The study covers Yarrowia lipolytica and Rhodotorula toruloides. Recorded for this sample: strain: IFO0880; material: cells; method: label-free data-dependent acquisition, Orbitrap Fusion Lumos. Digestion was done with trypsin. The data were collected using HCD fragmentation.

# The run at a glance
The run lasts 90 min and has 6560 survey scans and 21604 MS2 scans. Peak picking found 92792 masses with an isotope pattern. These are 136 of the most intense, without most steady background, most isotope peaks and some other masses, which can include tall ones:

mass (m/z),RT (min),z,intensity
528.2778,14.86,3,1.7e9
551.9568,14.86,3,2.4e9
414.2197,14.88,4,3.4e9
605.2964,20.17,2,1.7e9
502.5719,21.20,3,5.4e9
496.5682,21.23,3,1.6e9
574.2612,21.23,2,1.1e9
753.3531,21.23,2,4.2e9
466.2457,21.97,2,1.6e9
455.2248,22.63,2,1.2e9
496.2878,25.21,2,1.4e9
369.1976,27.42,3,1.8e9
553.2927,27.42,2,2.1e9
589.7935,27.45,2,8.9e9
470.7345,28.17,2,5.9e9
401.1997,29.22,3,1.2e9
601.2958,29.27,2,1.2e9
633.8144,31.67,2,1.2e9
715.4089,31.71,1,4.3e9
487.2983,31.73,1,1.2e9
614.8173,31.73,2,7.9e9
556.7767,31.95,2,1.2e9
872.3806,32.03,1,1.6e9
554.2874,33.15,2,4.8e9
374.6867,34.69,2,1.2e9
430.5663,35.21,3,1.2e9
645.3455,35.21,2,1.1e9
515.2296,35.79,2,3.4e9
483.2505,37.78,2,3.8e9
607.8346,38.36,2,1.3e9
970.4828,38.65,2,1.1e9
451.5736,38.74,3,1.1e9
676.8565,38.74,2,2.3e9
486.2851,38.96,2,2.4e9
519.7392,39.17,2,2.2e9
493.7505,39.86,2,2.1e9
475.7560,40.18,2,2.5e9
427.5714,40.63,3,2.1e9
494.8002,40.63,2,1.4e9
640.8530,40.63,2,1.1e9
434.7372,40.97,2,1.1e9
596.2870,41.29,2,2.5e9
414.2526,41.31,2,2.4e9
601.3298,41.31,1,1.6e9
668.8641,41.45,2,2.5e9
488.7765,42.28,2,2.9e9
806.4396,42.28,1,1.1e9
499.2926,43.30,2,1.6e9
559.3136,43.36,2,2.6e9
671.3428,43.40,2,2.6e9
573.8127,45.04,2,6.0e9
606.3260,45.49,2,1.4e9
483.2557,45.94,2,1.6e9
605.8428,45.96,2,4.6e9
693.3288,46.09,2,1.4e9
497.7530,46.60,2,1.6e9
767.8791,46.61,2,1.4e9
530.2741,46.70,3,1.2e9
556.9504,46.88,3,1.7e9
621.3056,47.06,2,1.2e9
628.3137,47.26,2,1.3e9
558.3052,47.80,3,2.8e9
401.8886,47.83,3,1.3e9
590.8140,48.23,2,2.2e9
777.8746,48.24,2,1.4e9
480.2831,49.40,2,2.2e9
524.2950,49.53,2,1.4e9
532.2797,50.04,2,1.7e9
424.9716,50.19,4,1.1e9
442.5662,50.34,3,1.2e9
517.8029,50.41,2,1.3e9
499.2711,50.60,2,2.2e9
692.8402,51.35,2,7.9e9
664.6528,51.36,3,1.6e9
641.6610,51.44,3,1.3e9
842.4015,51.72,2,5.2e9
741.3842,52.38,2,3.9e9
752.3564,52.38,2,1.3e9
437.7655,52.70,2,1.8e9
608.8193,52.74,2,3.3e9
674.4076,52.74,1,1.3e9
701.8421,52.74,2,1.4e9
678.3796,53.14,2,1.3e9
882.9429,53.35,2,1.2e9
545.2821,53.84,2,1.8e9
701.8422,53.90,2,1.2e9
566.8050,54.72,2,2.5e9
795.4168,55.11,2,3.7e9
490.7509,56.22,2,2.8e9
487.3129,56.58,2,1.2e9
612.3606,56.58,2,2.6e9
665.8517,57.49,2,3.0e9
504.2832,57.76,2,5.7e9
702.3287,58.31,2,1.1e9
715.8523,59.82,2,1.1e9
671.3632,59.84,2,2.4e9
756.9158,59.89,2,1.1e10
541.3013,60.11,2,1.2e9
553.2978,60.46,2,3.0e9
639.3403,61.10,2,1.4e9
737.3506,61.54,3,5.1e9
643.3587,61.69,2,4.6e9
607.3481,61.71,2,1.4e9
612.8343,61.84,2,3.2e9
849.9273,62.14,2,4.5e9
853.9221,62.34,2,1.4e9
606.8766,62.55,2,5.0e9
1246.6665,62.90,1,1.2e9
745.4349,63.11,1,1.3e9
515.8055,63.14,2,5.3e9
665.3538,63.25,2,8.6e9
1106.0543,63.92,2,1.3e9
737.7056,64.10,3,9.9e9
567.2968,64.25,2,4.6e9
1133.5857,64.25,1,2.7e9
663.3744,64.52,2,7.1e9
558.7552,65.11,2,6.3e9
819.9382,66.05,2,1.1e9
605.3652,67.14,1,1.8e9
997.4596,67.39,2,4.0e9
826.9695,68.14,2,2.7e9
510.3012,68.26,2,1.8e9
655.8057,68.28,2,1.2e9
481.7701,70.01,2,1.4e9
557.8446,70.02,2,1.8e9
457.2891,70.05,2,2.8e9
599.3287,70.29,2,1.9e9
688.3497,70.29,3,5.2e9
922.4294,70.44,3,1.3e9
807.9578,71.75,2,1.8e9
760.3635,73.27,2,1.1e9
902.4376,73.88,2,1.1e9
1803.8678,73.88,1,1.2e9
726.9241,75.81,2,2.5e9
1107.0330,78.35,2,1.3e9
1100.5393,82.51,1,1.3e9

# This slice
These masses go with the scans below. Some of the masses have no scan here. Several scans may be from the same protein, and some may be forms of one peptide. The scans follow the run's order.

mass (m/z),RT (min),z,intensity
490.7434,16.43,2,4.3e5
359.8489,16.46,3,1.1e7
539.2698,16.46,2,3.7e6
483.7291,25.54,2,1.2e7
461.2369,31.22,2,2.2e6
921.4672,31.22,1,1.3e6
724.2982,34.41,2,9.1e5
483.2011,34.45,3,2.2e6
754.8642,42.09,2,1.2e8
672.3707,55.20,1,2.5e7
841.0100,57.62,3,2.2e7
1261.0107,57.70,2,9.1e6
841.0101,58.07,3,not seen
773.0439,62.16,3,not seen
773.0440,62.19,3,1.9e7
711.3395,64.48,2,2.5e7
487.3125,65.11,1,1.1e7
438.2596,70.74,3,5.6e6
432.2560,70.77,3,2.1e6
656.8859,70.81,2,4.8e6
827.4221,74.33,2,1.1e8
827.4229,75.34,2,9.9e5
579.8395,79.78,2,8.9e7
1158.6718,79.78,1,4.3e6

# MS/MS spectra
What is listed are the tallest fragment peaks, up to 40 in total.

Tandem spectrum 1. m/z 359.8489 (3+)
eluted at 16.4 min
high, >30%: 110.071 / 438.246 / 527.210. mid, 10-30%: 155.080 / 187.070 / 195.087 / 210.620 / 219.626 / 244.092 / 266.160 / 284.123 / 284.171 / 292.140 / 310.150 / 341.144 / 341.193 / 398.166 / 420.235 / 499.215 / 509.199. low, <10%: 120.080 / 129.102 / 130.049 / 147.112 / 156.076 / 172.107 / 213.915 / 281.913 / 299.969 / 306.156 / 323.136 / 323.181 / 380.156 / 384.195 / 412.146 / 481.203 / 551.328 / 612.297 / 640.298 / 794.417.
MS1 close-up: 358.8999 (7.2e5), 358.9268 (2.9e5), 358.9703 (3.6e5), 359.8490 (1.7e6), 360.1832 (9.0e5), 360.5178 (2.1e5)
Rank 1: PGEGGELPGHK (confidence 0.99)
Protein: Glutamate synthase [NADH] (FGENESH: predicted gene_8.25, A0A0K3CF34)
Fragment assignments: 147.112: y1, 284.171: y2, 341.193: y3, 438.246: y4, 219.626: y4 2+, 551.328: y5, 794.417: y8, 155.080: b2, 284.123: b3, 341.144: b4, 398.166: b5, 527.210: b6, 640.298: b7, 129.102: y1-H2O, 266.160: y2-H2O, 323.181: y3-H2O, 420.235: y4-H2O, 323.136: b4-H2O, 380.156: b5-H2O, 509.199: b6-H2O, 499.215: a6, 612.297: a7, 187.070: internal GE, 195.087: internal GH, 244.092: internal GEG, 292.140: internal PGH, 110.071: H immonium

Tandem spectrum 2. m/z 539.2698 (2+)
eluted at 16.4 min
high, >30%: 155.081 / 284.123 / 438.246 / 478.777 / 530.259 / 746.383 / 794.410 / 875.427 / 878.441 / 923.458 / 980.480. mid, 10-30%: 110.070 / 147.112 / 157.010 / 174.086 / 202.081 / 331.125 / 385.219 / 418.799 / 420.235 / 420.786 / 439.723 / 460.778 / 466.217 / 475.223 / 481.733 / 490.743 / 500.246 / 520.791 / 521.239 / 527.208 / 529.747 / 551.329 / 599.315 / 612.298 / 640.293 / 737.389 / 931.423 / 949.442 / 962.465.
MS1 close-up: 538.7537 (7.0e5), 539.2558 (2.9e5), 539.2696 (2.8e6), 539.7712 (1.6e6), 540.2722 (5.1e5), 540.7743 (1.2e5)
The same neutral mass as scan 1, at another charge and at about the same time. Recurring here: that scan's b2, b3, b6, b7, y1, y4, y5 and y8.
Rank 1: PGEGGELPGHK (confidence 0.99)
Protein: Glutamate synthase [NADH] (FGENESH: predicted gene_8.25, A0A0K3CF34)
Fragment assignments: 147.112: y1, 438.246: y4, 551.329: y5, 737.389: y7, 794.410: y8, 923.458: y9, 980.480: y10, 490.743: y10 2+, 155.081: b2, 284.123: b3, 527.208: b6, 640.293: b7, 931.423: b10, 466.217: b10 2+, 420.235: y4-H2O, 962.465: y10-H2O, 481.733: y10-H2O 2+, 612.298: a7, 530.259: parent-H2O 2+, 110.070: H immonium

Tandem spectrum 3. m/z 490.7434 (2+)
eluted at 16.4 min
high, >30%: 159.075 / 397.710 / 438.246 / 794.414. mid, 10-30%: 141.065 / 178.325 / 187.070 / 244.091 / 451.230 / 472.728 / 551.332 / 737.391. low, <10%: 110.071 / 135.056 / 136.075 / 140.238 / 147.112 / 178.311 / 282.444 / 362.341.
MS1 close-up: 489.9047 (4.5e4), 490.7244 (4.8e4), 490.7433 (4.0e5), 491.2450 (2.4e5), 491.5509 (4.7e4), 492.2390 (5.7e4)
Relative to scan 1, the neutral mass is about 97.05 Da lighter. The two peak together, so the shorter may have broken off the longer in the ion source. Shared peaks include that scan's y1, y4, y5 and y8. Shifted by that mass: that scan's b3 to 187.070 (b2 here), b4 to 244.091 (b3 here).
Rank 1: GEGGELPGHK (confidence 0.99)
Protein: Glutamate synthase [NADH] (FGENESH: predicted gene_8.25, A0A0K3CF34)
Fragment assignments: 147.112: y1, 438.246: y4, 551.332: y5, 737.391: y7, 794.414: y8, 397.710: y8 2+, 187.070: b2, 244.091: b3, 159.075: a2, 110.071: H immonium

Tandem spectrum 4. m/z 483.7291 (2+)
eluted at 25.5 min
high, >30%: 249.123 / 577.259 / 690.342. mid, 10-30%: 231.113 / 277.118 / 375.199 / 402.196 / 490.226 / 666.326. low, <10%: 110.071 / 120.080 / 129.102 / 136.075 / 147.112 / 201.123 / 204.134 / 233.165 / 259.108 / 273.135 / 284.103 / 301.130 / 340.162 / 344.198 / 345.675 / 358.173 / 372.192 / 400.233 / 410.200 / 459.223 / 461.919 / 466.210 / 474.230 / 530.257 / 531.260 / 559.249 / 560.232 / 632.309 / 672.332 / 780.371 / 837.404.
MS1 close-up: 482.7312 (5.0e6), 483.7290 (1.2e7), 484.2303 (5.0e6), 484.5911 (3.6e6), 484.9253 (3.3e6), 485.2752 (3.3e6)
Rank 1: EFISDGNGK (confidence 0.99)
Protein: Glutamate synthase [NADH] (FGENESH: predicted gene_8.25, A0A0K3CF34)
Fragment assignments: 147.112: y1, 204.134: y2, 375.199: y4, 490.226: y5, 577.259: y6, 690.342: y7, 345.675: y7 2+, 837.404: y8, 277.118: b2, 129.102: y1-H2O, 358.173: y4-NH3, 559.249: y6-H2O, 560.232: y6-NH3, 672.332: y7-H2O, 410.200: y8-H2O 2+, 259.108: b2-H2O, 372.192: b3-H2O, 459.223: b4-H2O, 249.123: a2, 201.123: internal IS, 120.080: F immonium

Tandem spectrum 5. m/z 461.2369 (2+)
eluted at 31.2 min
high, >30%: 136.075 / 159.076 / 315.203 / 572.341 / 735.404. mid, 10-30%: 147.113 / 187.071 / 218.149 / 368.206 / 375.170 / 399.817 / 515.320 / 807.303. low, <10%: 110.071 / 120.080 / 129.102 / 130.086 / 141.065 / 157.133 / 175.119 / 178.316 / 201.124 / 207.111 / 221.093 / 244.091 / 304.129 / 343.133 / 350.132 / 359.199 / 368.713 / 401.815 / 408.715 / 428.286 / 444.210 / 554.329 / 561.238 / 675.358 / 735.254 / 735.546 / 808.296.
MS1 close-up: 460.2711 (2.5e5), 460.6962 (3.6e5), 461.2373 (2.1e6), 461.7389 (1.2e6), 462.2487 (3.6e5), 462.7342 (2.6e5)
Rank 1: DAYGSLPAK (confidence 0.99)
Protein: Glutamate synthase [NADH] (FGENESH: predicted gene_8.25, A0A0K3CF34)
Fragment assignments: 147.113: y1, 218.149: y2, 315.203: y3, 428.286: y4, 515.320: y5, 572.341: y6, 735.404: y7, 368.206: y7 2+, 187.071: b2, 350.132: b3, 129.102: y1-H2O, 130.086: y1-NH3, 201.124: y2-NH3, 554.329: y6-H2O, 359.199: y7-H2O 2+, 159.076: a2, 221.093: internal YG, 136.075: Y immonium

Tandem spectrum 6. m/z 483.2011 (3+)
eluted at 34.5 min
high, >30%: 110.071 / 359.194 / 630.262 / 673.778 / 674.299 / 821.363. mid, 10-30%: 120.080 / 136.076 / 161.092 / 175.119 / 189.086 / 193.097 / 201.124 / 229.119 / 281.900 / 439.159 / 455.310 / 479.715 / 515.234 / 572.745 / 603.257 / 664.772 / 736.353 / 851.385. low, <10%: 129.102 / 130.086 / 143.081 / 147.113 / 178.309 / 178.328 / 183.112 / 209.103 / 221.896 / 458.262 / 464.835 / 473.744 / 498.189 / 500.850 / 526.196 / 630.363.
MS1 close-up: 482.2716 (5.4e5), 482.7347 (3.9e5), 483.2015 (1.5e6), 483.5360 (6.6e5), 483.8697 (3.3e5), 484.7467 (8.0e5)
Rank 1: TSDDAHFAAC[+125.0477]ER (confidence 0.99)
Protein: BY PROTMAP: gi|342320357|gb|EGU12298.1| Proteophosphoglycan 5 [Rhodotorula glutinis ATCC 204091] (FGENESH: predicted gene_18.66, A0A0K3CPJ8)
Fragment assignments: 175.119: y1, 603.257: y4, 674.299: y5, 821.363: y6, 479.715: y7 2+, 515.234: y8 2+, 572.745: y9 2+, 630.262: y10 2+, 673.778: y11 2+, 189.086: b2, 664.772: y11-H2O 2+, 161.092: a2, 143.081: internal AA, 209.103: internal AH, 439.159: internal DDAH, 110.071: H immonium, 120.080: F immonium

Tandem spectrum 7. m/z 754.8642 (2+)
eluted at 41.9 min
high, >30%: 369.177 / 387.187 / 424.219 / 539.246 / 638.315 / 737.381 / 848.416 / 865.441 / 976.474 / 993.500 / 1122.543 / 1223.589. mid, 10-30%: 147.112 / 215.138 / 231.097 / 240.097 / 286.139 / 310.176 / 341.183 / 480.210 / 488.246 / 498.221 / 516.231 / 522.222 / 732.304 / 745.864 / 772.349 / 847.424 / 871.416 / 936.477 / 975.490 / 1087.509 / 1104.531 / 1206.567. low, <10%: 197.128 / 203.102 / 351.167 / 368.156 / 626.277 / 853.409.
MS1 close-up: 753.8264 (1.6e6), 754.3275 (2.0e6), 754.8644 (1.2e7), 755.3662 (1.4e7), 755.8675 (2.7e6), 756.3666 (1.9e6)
Rank 1: GDLTEQQVVDNYK (confidence 0.99)
Protein: Glutamate synthase [NADH] (FGENESH: predicted gene_8.25, A0A0K3CF34)
Fragment assignments: 147.112: y1, 310.176: y2, 424.219: y3, 539.246: y4, 638.315: y5, 737.381: y6, 865.441: y7, 993.500: y8, 1122.543: y9, 1223.589: y10, 286.139: b3, 387.187: b4, 516.231: b5, 772.349: b7, 871.416: b8, 522.222: y4-NH3, 847.424: y7-H2O, 848.416: y7-NH3, 975.490: y8-H2O, 976.474: y8-NH3, 488.246: y8-H2O 2+, 1104.531: y9-H2O, 1206.567: y10-NH3, 369.177: b4-H2O, 498.221: b5-H2O, 626.277: b6-H2O, 853.409: b8-H2O, 745.864: parent-H2O 2+, 197.128: internal LT-H2O, 203.102: internal TE-CO, 215.138: internal LT, 231.097: internal TE

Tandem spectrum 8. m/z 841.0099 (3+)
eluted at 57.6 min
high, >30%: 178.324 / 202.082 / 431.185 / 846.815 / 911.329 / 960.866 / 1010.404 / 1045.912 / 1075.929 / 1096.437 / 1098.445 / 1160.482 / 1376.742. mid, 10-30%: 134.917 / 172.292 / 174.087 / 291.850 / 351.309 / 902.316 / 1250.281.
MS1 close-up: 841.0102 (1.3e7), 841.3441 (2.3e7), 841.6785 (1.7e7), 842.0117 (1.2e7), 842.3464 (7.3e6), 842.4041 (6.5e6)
Rank 1: NSGATAVVEGC[+125.0477]GDHGC[+125.0477]EYMTGGR (confidence 0.90)
Protein: Glutamate synthase [NADH] (FGENESH: predicted gene_8.25, A0A0K3CF34)
Fragment assignments: 1098.445: y9, 846.815: y14 2+, 911.329: y15 2+, 960.866: y16 2+, 1010.404: y17 2+, 1045.912: y18 2+, 1096.437: y19 2+, 1160.482: y21 2+, 202.082: b2, 431.185: b5, 902.316: y15-H2O 2+, 174.087: a2

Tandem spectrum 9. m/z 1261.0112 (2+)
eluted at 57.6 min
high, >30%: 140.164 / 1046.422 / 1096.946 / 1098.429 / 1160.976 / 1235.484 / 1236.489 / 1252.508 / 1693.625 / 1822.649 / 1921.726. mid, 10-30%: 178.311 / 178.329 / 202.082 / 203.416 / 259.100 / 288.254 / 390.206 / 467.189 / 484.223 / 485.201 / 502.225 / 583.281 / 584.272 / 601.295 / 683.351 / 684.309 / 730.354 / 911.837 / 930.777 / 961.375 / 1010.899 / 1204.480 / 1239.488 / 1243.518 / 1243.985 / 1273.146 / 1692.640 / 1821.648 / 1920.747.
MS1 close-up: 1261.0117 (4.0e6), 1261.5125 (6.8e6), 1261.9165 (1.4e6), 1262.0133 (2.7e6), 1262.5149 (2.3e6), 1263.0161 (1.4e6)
Rank 1: NSGATAVVEGC[+125.0477]GDHGC[+125.0477]EYMTGGR (confidence 0.90)
Protein: Glutamate synthase [NADH] (FGENESH: predicted gene_8.25, A0A0K3CF34)
Fragment assignments: 390.206: y4, 684.309: y6, 1098.429: y9, 1235.484: y10, 1692.640: y14, 1821.648: y15, 1920.747: y16, 202.082: b2, 259.100: b3, 502.225: b6, 601.295: b7, 484.223: b6-H2O, 485.201: b6-NH3, 583.281: b7-H2O, 584.272: b7-NH3, 1252.508: parent-NH3 2+, 1236.489: y10 isotope, 1822.649: y15 isotope

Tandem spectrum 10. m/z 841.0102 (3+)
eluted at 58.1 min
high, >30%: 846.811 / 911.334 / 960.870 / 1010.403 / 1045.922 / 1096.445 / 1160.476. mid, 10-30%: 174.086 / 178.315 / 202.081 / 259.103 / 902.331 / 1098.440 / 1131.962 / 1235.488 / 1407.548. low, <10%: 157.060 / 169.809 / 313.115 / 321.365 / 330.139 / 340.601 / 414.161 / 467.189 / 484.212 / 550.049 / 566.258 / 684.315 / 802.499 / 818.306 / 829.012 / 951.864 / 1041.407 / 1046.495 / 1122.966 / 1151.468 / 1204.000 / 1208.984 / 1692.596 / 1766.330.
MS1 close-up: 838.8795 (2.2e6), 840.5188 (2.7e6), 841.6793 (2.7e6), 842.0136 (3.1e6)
Same precursor as scan 8. Shared peaks include scan 8's y9, y14 2+, y15 2+, y16 2+, y17 2+, y18 2+, y19 2+ and y21 2+.
Rank 1: NSGATAVVEGC[+125.0477]GDHGC[+125.0477]EYMTGGR (confidence 0.99)
Protein: Glutamate synthase [NADH] (FGENESH: predicted gene_8.25, A0A0K3CF34)
Fragment assignments: 684.315: y6, 1041.407: y8, 1098.440: y9, 1235.488: y10, 1407.548: y12, 818.306: y13 2+, 1692.596: y14, 846.811: y14 2+, 911.334: y15 2+, 960.870: y16 2+, 1010.403: y17 2+, 1045.922: y18 2+, 1096.445: y19 2+, 1131.962: y20 2+, 1160.476: y21 2+, 1204.000: y22 2+, 202.081: b2, 259.103: b3, 330.139: b4, 902.331: y15-H2O 2+, 951.864: y16-H2O 2+, 1122.966: y20-H2O 2+, 1151.468: y21-H2O 2+, 313.115: b4-NH3, 414.161: b5-NH3, 484.212: b6-H2O, 174.086: a2

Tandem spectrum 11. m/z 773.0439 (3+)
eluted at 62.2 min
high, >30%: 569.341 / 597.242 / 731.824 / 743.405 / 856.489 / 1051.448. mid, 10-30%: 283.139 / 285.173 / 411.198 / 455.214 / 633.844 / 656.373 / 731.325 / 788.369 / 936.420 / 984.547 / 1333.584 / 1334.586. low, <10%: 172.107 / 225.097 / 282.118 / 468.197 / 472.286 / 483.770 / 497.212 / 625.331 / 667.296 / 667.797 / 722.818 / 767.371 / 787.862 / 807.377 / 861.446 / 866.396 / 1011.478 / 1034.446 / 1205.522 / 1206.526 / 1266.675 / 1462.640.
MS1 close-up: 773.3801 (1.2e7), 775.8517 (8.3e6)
Rank 1: SHGWEPLEDPGQQISSPPLSR (confidence 0.99)
Protein: BY PROTMAP: gi|342320357|gb|EGU12298.1| Proteophosphoglycan 5 [Rhodotorula glutinis ATCC 204091] (FGENESH: predicted gene_18.66, A0A0K3CPJ8)
Fragment assignments: 472.286: y4, 569.341: y5, 285.173: y5 2+, 656.373: y6, 743.405: y7, 856.489: y8, 984.547: y9, 1266.675: y12, 633.844: y12 2+, 225.097: b2, 282.118: b3, 468.197: b4, 597.242: b5, 807.377: b7, 936.420: b8, 1051.448: b9, 1205.522: b11, 1333.584: b12, 667.296: b12 2+, 731.325: b13 2+, 787.862: b14 2+, 483.770: y9-H2O 2+, 625.331: y12-NH3 2+, 722.818: b13-NH3 2+, 767.371: parent-NH3 3+, 283.139: internal PGQ, 411.198: internal PGQQ, 455.214: internal PLED, 667.797: b12 2+ isotope, 731.824: b13 2+ isotope, 788.369: b14 2+ isotope, 1206.526: b11 isotope, 1334.586: b12 isotope

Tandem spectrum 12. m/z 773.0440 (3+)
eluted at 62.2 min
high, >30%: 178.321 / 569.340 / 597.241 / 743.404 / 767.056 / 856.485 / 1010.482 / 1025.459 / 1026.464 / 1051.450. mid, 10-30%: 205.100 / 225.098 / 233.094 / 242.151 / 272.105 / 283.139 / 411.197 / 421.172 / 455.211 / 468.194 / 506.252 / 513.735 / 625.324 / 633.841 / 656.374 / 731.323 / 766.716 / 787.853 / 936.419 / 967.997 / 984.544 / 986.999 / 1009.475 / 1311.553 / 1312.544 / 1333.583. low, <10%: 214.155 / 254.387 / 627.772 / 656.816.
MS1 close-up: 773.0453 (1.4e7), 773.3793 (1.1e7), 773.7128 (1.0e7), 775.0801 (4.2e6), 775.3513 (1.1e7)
Same precursor as scan 11 and at about the same time. Shared peaks include that scan's b12, b13 2+, y5, y6, y7, y8, y9 and y12 2+.
Rank 1: SHGWEPLEDPGQQISSPPLSR (confidence 0.99)
Protein: BY PROTMAP: gi|342320357|gb|EGU12298.1| Proteophosphoglycan 5 [Rhodotorula glutinis ATCC 204091] (FGENESH: predicted gene_18.66, A0A0K3CPJ8)
Fragment assignments: 569.340: y5, 656.374: y6, 743.404: y7, 856.485: y8, 984.544: y9, 633.841: y12 2+, 225.098: b2, 468.194: b4, 597.241: b5, 936.419: b8, 1051.450: b9, 1333.583: b12, 731.323: b13 2+, 625.324: y12-NH3 2+, 214.155: internal QI-CO, 242.151: internal QI, 283.139: internal PGQ, 411.197: internal PGQQ, 455.211: internal PLED

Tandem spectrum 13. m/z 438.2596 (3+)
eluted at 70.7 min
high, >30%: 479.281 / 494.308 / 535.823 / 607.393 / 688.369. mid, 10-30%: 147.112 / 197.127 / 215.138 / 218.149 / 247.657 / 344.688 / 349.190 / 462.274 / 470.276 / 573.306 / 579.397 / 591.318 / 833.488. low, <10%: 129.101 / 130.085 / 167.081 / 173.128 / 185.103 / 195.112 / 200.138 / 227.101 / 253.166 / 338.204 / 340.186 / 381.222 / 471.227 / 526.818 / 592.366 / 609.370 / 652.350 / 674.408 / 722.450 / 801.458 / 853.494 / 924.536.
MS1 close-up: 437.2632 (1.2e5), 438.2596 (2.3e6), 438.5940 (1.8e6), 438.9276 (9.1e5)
Rank 1: ELLRLPEIMAK (confidence 0.99)
Protein: Glutamate synthase [NADH] (FGENESH: predicted gene_8.25, A0A0K3CF34)
Fragment assignments: 147.112: y1, 218.149: y2, 349.190: y3, 462.274: y4, 591.318: y5, 688.369: y6, 344.688: y6 2+, 801.458: y7, 479.281: y8 2+, 535.823: y9 2+, 592.366: y10 2+, 722.450: b6, 129.101: y1-H2O, 130.085: y1-NH3, 200.138: y2-H2O, 573.306: y5-H2O, 470.276: y8-H2O 2+, 526.818: y9-H2O 2+, 338.204: b3-H2O, 494.308: b4-H2O, 247.657: b4-H2O 2+, 607.393: b5-H2O, 833.488: b7-H2O, 215.138: a2, 227.101: internal PE, 340.186: internal LPE, 471.227: internal PEIM

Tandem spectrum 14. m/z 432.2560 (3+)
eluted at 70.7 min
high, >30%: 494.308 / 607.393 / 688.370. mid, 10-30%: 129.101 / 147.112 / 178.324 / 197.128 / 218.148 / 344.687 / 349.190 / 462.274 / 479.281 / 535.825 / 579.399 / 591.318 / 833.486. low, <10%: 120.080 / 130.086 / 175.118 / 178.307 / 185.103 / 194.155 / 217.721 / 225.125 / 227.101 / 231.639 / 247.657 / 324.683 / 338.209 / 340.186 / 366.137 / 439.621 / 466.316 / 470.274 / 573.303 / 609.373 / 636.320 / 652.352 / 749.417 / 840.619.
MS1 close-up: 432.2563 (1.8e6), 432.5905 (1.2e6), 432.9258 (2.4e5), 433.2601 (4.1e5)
Against scan 13, the neutral mass is about 18.01 Da lighter. Shared peaks include that scan's y2, y3, y4, y5, y6, y6 2+, y8 2+ and y9 2+.
Rank 1: [-18.0106]-ELLRLPEIMAK (confidence 0.75) or something unlisted (confidence 0.25)
Protein: Glutamate synthase [NADH] (FGENESH: predicted gene_8.25, A0A0K3CF34), if the peptide is right
Fragment assignments: 147.112: y1, 218.148: y2, 349.190: y3, 462.274: y4, 231.639: y4 2+, 591.318: y5, 688.370: y6, 344.687: y6 2+, 479.281: y8 2+, 535.825: y9 2+, 225.125: b2, 338.209: b3, 494.308: b4, 247.657: b4 2+, 607.393: b5, 833.486: b7, 129.101: y1-H2O, 130.086: y1-NH3, 573.303: y5-H2O, 470.274: y8-H2O 2+, 197.128: a2, 466.316: a4, 579.399: a5, 227.101: internal PE, 340.186: internal LPE

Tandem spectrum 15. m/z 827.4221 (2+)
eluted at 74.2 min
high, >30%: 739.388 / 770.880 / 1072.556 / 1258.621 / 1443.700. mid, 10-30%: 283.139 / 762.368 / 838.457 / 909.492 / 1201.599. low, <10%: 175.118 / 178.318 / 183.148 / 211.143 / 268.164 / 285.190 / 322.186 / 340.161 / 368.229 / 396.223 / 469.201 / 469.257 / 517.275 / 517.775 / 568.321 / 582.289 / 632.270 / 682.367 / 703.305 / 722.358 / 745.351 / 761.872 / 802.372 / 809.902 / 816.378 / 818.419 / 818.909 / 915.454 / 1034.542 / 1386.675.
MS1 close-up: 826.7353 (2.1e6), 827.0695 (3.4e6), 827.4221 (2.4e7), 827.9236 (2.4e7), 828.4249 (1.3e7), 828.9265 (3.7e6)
Rank 1: LPGQGEYAVGNVFFR (confidence 0.99)
Protein: Glutamate synthase [NADH] (FGENESH: predicted gene_8.25, A0A0K3CF34)
Fragment assignments: 175.118: y1, 322.186: y2, 469.257: y3, 568.321: y4, 682.367: y5, 739.388: y6, 838.457: y7, 909.492: y8, 1072.556: y9, 1201.599: y10, 1258.621: y11, 1386.675: y12, 1443.700: y13, 722.358: y13 2+, 770.880: y14 2+, 211.143: b2, 268.164: b3, 396.223: b4, 582.289: b6, 745.351: b7, 816.378: b8, 915.454: b9, 761.872: y14-H2O 2+, 762.368: y14-NH3 2+, 183.148: a2, 368.229: a4, 818.419: parent-H2O 2+, 818.909: parent-NH3 2+, 283.139: internal PGQ, 340.161: internal PGQG, 469.201: internal PGQGE, 632.270: internal PGQGEY

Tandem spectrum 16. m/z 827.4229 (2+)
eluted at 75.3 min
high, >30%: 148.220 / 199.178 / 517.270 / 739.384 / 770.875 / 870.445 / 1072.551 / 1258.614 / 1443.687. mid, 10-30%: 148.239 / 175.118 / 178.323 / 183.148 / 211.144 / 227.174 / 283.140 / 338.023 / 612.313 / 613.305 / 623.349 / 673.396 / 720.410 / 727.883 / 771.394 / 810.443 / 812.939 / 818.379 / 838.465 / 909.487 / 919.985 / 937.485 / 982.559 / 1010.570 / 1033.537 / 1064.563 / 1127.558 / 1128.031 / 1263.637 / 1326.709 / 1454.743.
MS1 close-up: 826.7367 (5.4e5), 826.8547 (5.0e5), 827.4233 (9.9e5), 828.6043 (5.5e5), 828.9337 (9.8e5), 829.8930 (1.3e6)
The same precursor as scan 15. Shared peaks include scan 15's b2, y1, y6, y8, y9, y11, y13 and y14 2+.
Rank 1: LPGQGEYAVGNVFFR (confidence 0.99)
Protein: Glutamate synthase [NADH] (FGENESH: predicted gene_8.25, A0A0K3CF34)
Fragment assignments: 175.118: y1, 739.384: y6, 909.487: y8, 1072.551: y9, 1258.614: y11, 1443.687: y13, 770.875: y14 2+, 211.144: b2, 183.148: a2, 283.140: internal PGQ

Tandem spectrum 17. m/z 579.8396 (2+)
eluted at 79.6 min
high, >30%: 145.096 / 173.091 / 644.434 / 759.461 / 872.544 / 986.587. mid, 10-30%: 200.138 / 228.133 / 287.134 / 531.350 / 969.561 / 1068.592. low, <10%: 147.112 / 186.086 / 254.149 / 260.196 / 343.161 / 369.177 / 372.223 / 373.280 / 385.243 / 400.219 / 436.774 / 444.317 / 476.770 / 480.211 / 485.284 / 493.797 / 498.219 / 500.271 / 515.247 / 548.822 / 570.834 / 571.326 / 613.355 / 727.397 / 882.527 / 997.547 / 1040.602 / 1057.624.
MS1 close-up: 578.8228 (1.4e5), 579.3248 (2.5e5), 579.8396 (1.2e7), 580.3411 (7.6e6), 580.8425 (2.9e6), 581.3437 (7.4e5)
Rank 1: TANLDLSALLK (confidence 0.99)
Protein: Glutamate synthase [NADH] (FGENESH: predicted gene_8.25, A0A0K3CF34)
Fragment assignments: 147.112: y1, 260.196: y2, 373.280: y3, 444.317: y4, 531.350: y5, 644.434: y6, 759.461: y7, 872.544: y8, 436.774: y8 2+, 986.587: y9, 493.797: y9 2+, 1057.624: y10, 173.091: b2, 287.134: b3, 400.219: b4, 515.247: b5, 969.561: y9-NH3, 485.284: y9-NH3 2+, 1040.602: y10-NH3, 498.219: b5-NH3, 145.096: a2, 372.223: a4, 570.834: parent-H2O 2+, 571.326: parent-NH3 2+, 186.086: internal AN, 200.138: internal NL-CO, 228.133: internal NL, 343.161: internal NLD, 385.243: internal LSAL

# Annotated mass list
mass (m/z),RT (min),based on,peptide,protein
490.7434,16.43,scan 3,GEGGELPGHK,Glutamate synthase [NADH] (A0A0K3CF34)
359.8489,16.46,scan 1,PGEGGELPGHK,Glutamate synthase [NADH] (A0A0K3CF34)
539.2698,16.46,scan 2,PGEGGELPGHK,Glutamate synthase [NADH] (A0A0K3CF34)
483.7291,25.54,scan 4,EFISDGNGK,Glutamate synthase [NADH] (A0A0K3CF34)
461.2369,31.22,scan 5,DAYGSLPAK,Glutamate synthase [NADH] (A0A0K3CF34)
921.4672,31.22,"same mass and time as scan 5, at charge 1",DAYGSLPAK,Glutamate synthase [NADH] (A0A0K3CF34)
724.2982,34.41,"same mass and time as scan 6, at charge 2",TSDDAHFAAC[+125.0477]ER,BY PROTMAP: gi|342320357|gb|EGU12298.1| Proteophosphoglycan 5 [Rhodotorula glutinis ATCC 204091] (A0A0K3CPJ8)
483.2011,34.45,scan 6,TSDDAHFAAC[+125.0477]ER,BY PROTMAP: gi|342320357|gb|EGU12298.1| Proteophosphoglycan 5 [Rhodotorula glutinis ATCC 204091] (A0A0K3CPJ8)
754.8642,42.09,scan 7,GDLTEQQVVDNYK,Glutamate synthase [NADH] (A0A0K3CF34)
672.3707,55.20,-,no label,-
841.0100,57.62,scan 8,NSGATAVVEGC[+125.0477]GDHGC[+125.0477]EYMTGGR,Glutamate synthase [NADH] (A0A0K3CF34)
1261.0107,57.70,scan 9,NSGATAVVEGC[+125.0477]GDHGC[+125.0477]EYMTGGR,Glutamate synthase [NADH] (A0A0K3CF34)
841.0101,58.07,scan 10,NSGATAVVEGC[+125.0477]GDHGC[+125.0477]EYMTGGR,Glutamate synthase [NADH] (A0A0K3CF34)
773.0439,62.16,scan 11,SHGWEPLEDPGQQISSPPLSR,BY PROTMAP: gi|342320357|gb|EGU12298.1| Proteophosphoglycan 5 [Rhodotorula glutinis ATCC 204091] (A0A0K3CPJ8)
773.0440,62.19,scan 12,SHGWEPLEDPGQQISSPPLSR,BY PROTMAP: gi|342320357|gb|EGU12298.1| Proteophosphoglycan 5 [Rhodotorula glutinis ATCC 204091] (A0A0K3CPJ8)
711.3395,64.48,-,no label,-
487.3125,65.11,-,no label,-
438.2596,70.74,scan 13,ELLRLPEIMAK,Glutamate synthase [NADH] (A0A0K3CF34)
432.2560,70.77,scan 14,[-18.0106]-ELLRLPEIMAK (uncertain),"Glutamate synthase [NADH] (A0A0K3CF34), if the peptide is right"
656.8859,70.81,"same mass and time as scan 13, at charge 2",ELLRLPEIMAK,Glutamate synthase [NADH] (A0A0K3CF34)
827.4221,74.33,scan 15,LPGQGEYAVGNVFFR,Glutamate synthase [NADH] (A0A0K3CF34)
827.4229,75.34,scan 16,LPGQGEYAVGNVFFR,Glutamate synthase [NADH] (A0A0K3CF34)
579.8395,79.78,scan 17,TANLDLSALLK,Glutamate synthase [NADH] (A0A0K3CF34)
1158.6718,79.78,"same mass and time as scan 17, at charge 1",TANLDLSALLK,Glutamate synthase [NADH] (A0A0K3CF34)

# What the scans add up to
- Scans 1, 2, 3, 4, 5, 7, 8, 9, 10, 13, 15, 16 and 17: 9 peptides of Glutamate synthase [NADH] (FGENESH: predicted gene_8.25, A0A0K3CF34). These scans cover residues 58-66, 145-159, 520-530, 792-804, 1051-1061, 1292-1302, 1471-1493 and 2015-2023 of its 2169 residues. Scan 14 may belong here too.
- Scans 6, 11 and 12: 2 peptides of BY PROTMAP: gi|342320357|gb|EGU12298.1| Proteophosphoglycan 5 [Rhodotorula glutinis ATCC 204091] (FGENESH: predicted gene_18.66, A0A0K3CPJ8). These scans cover residues 1895-1915 and 2628-2639 of its 3016 residues.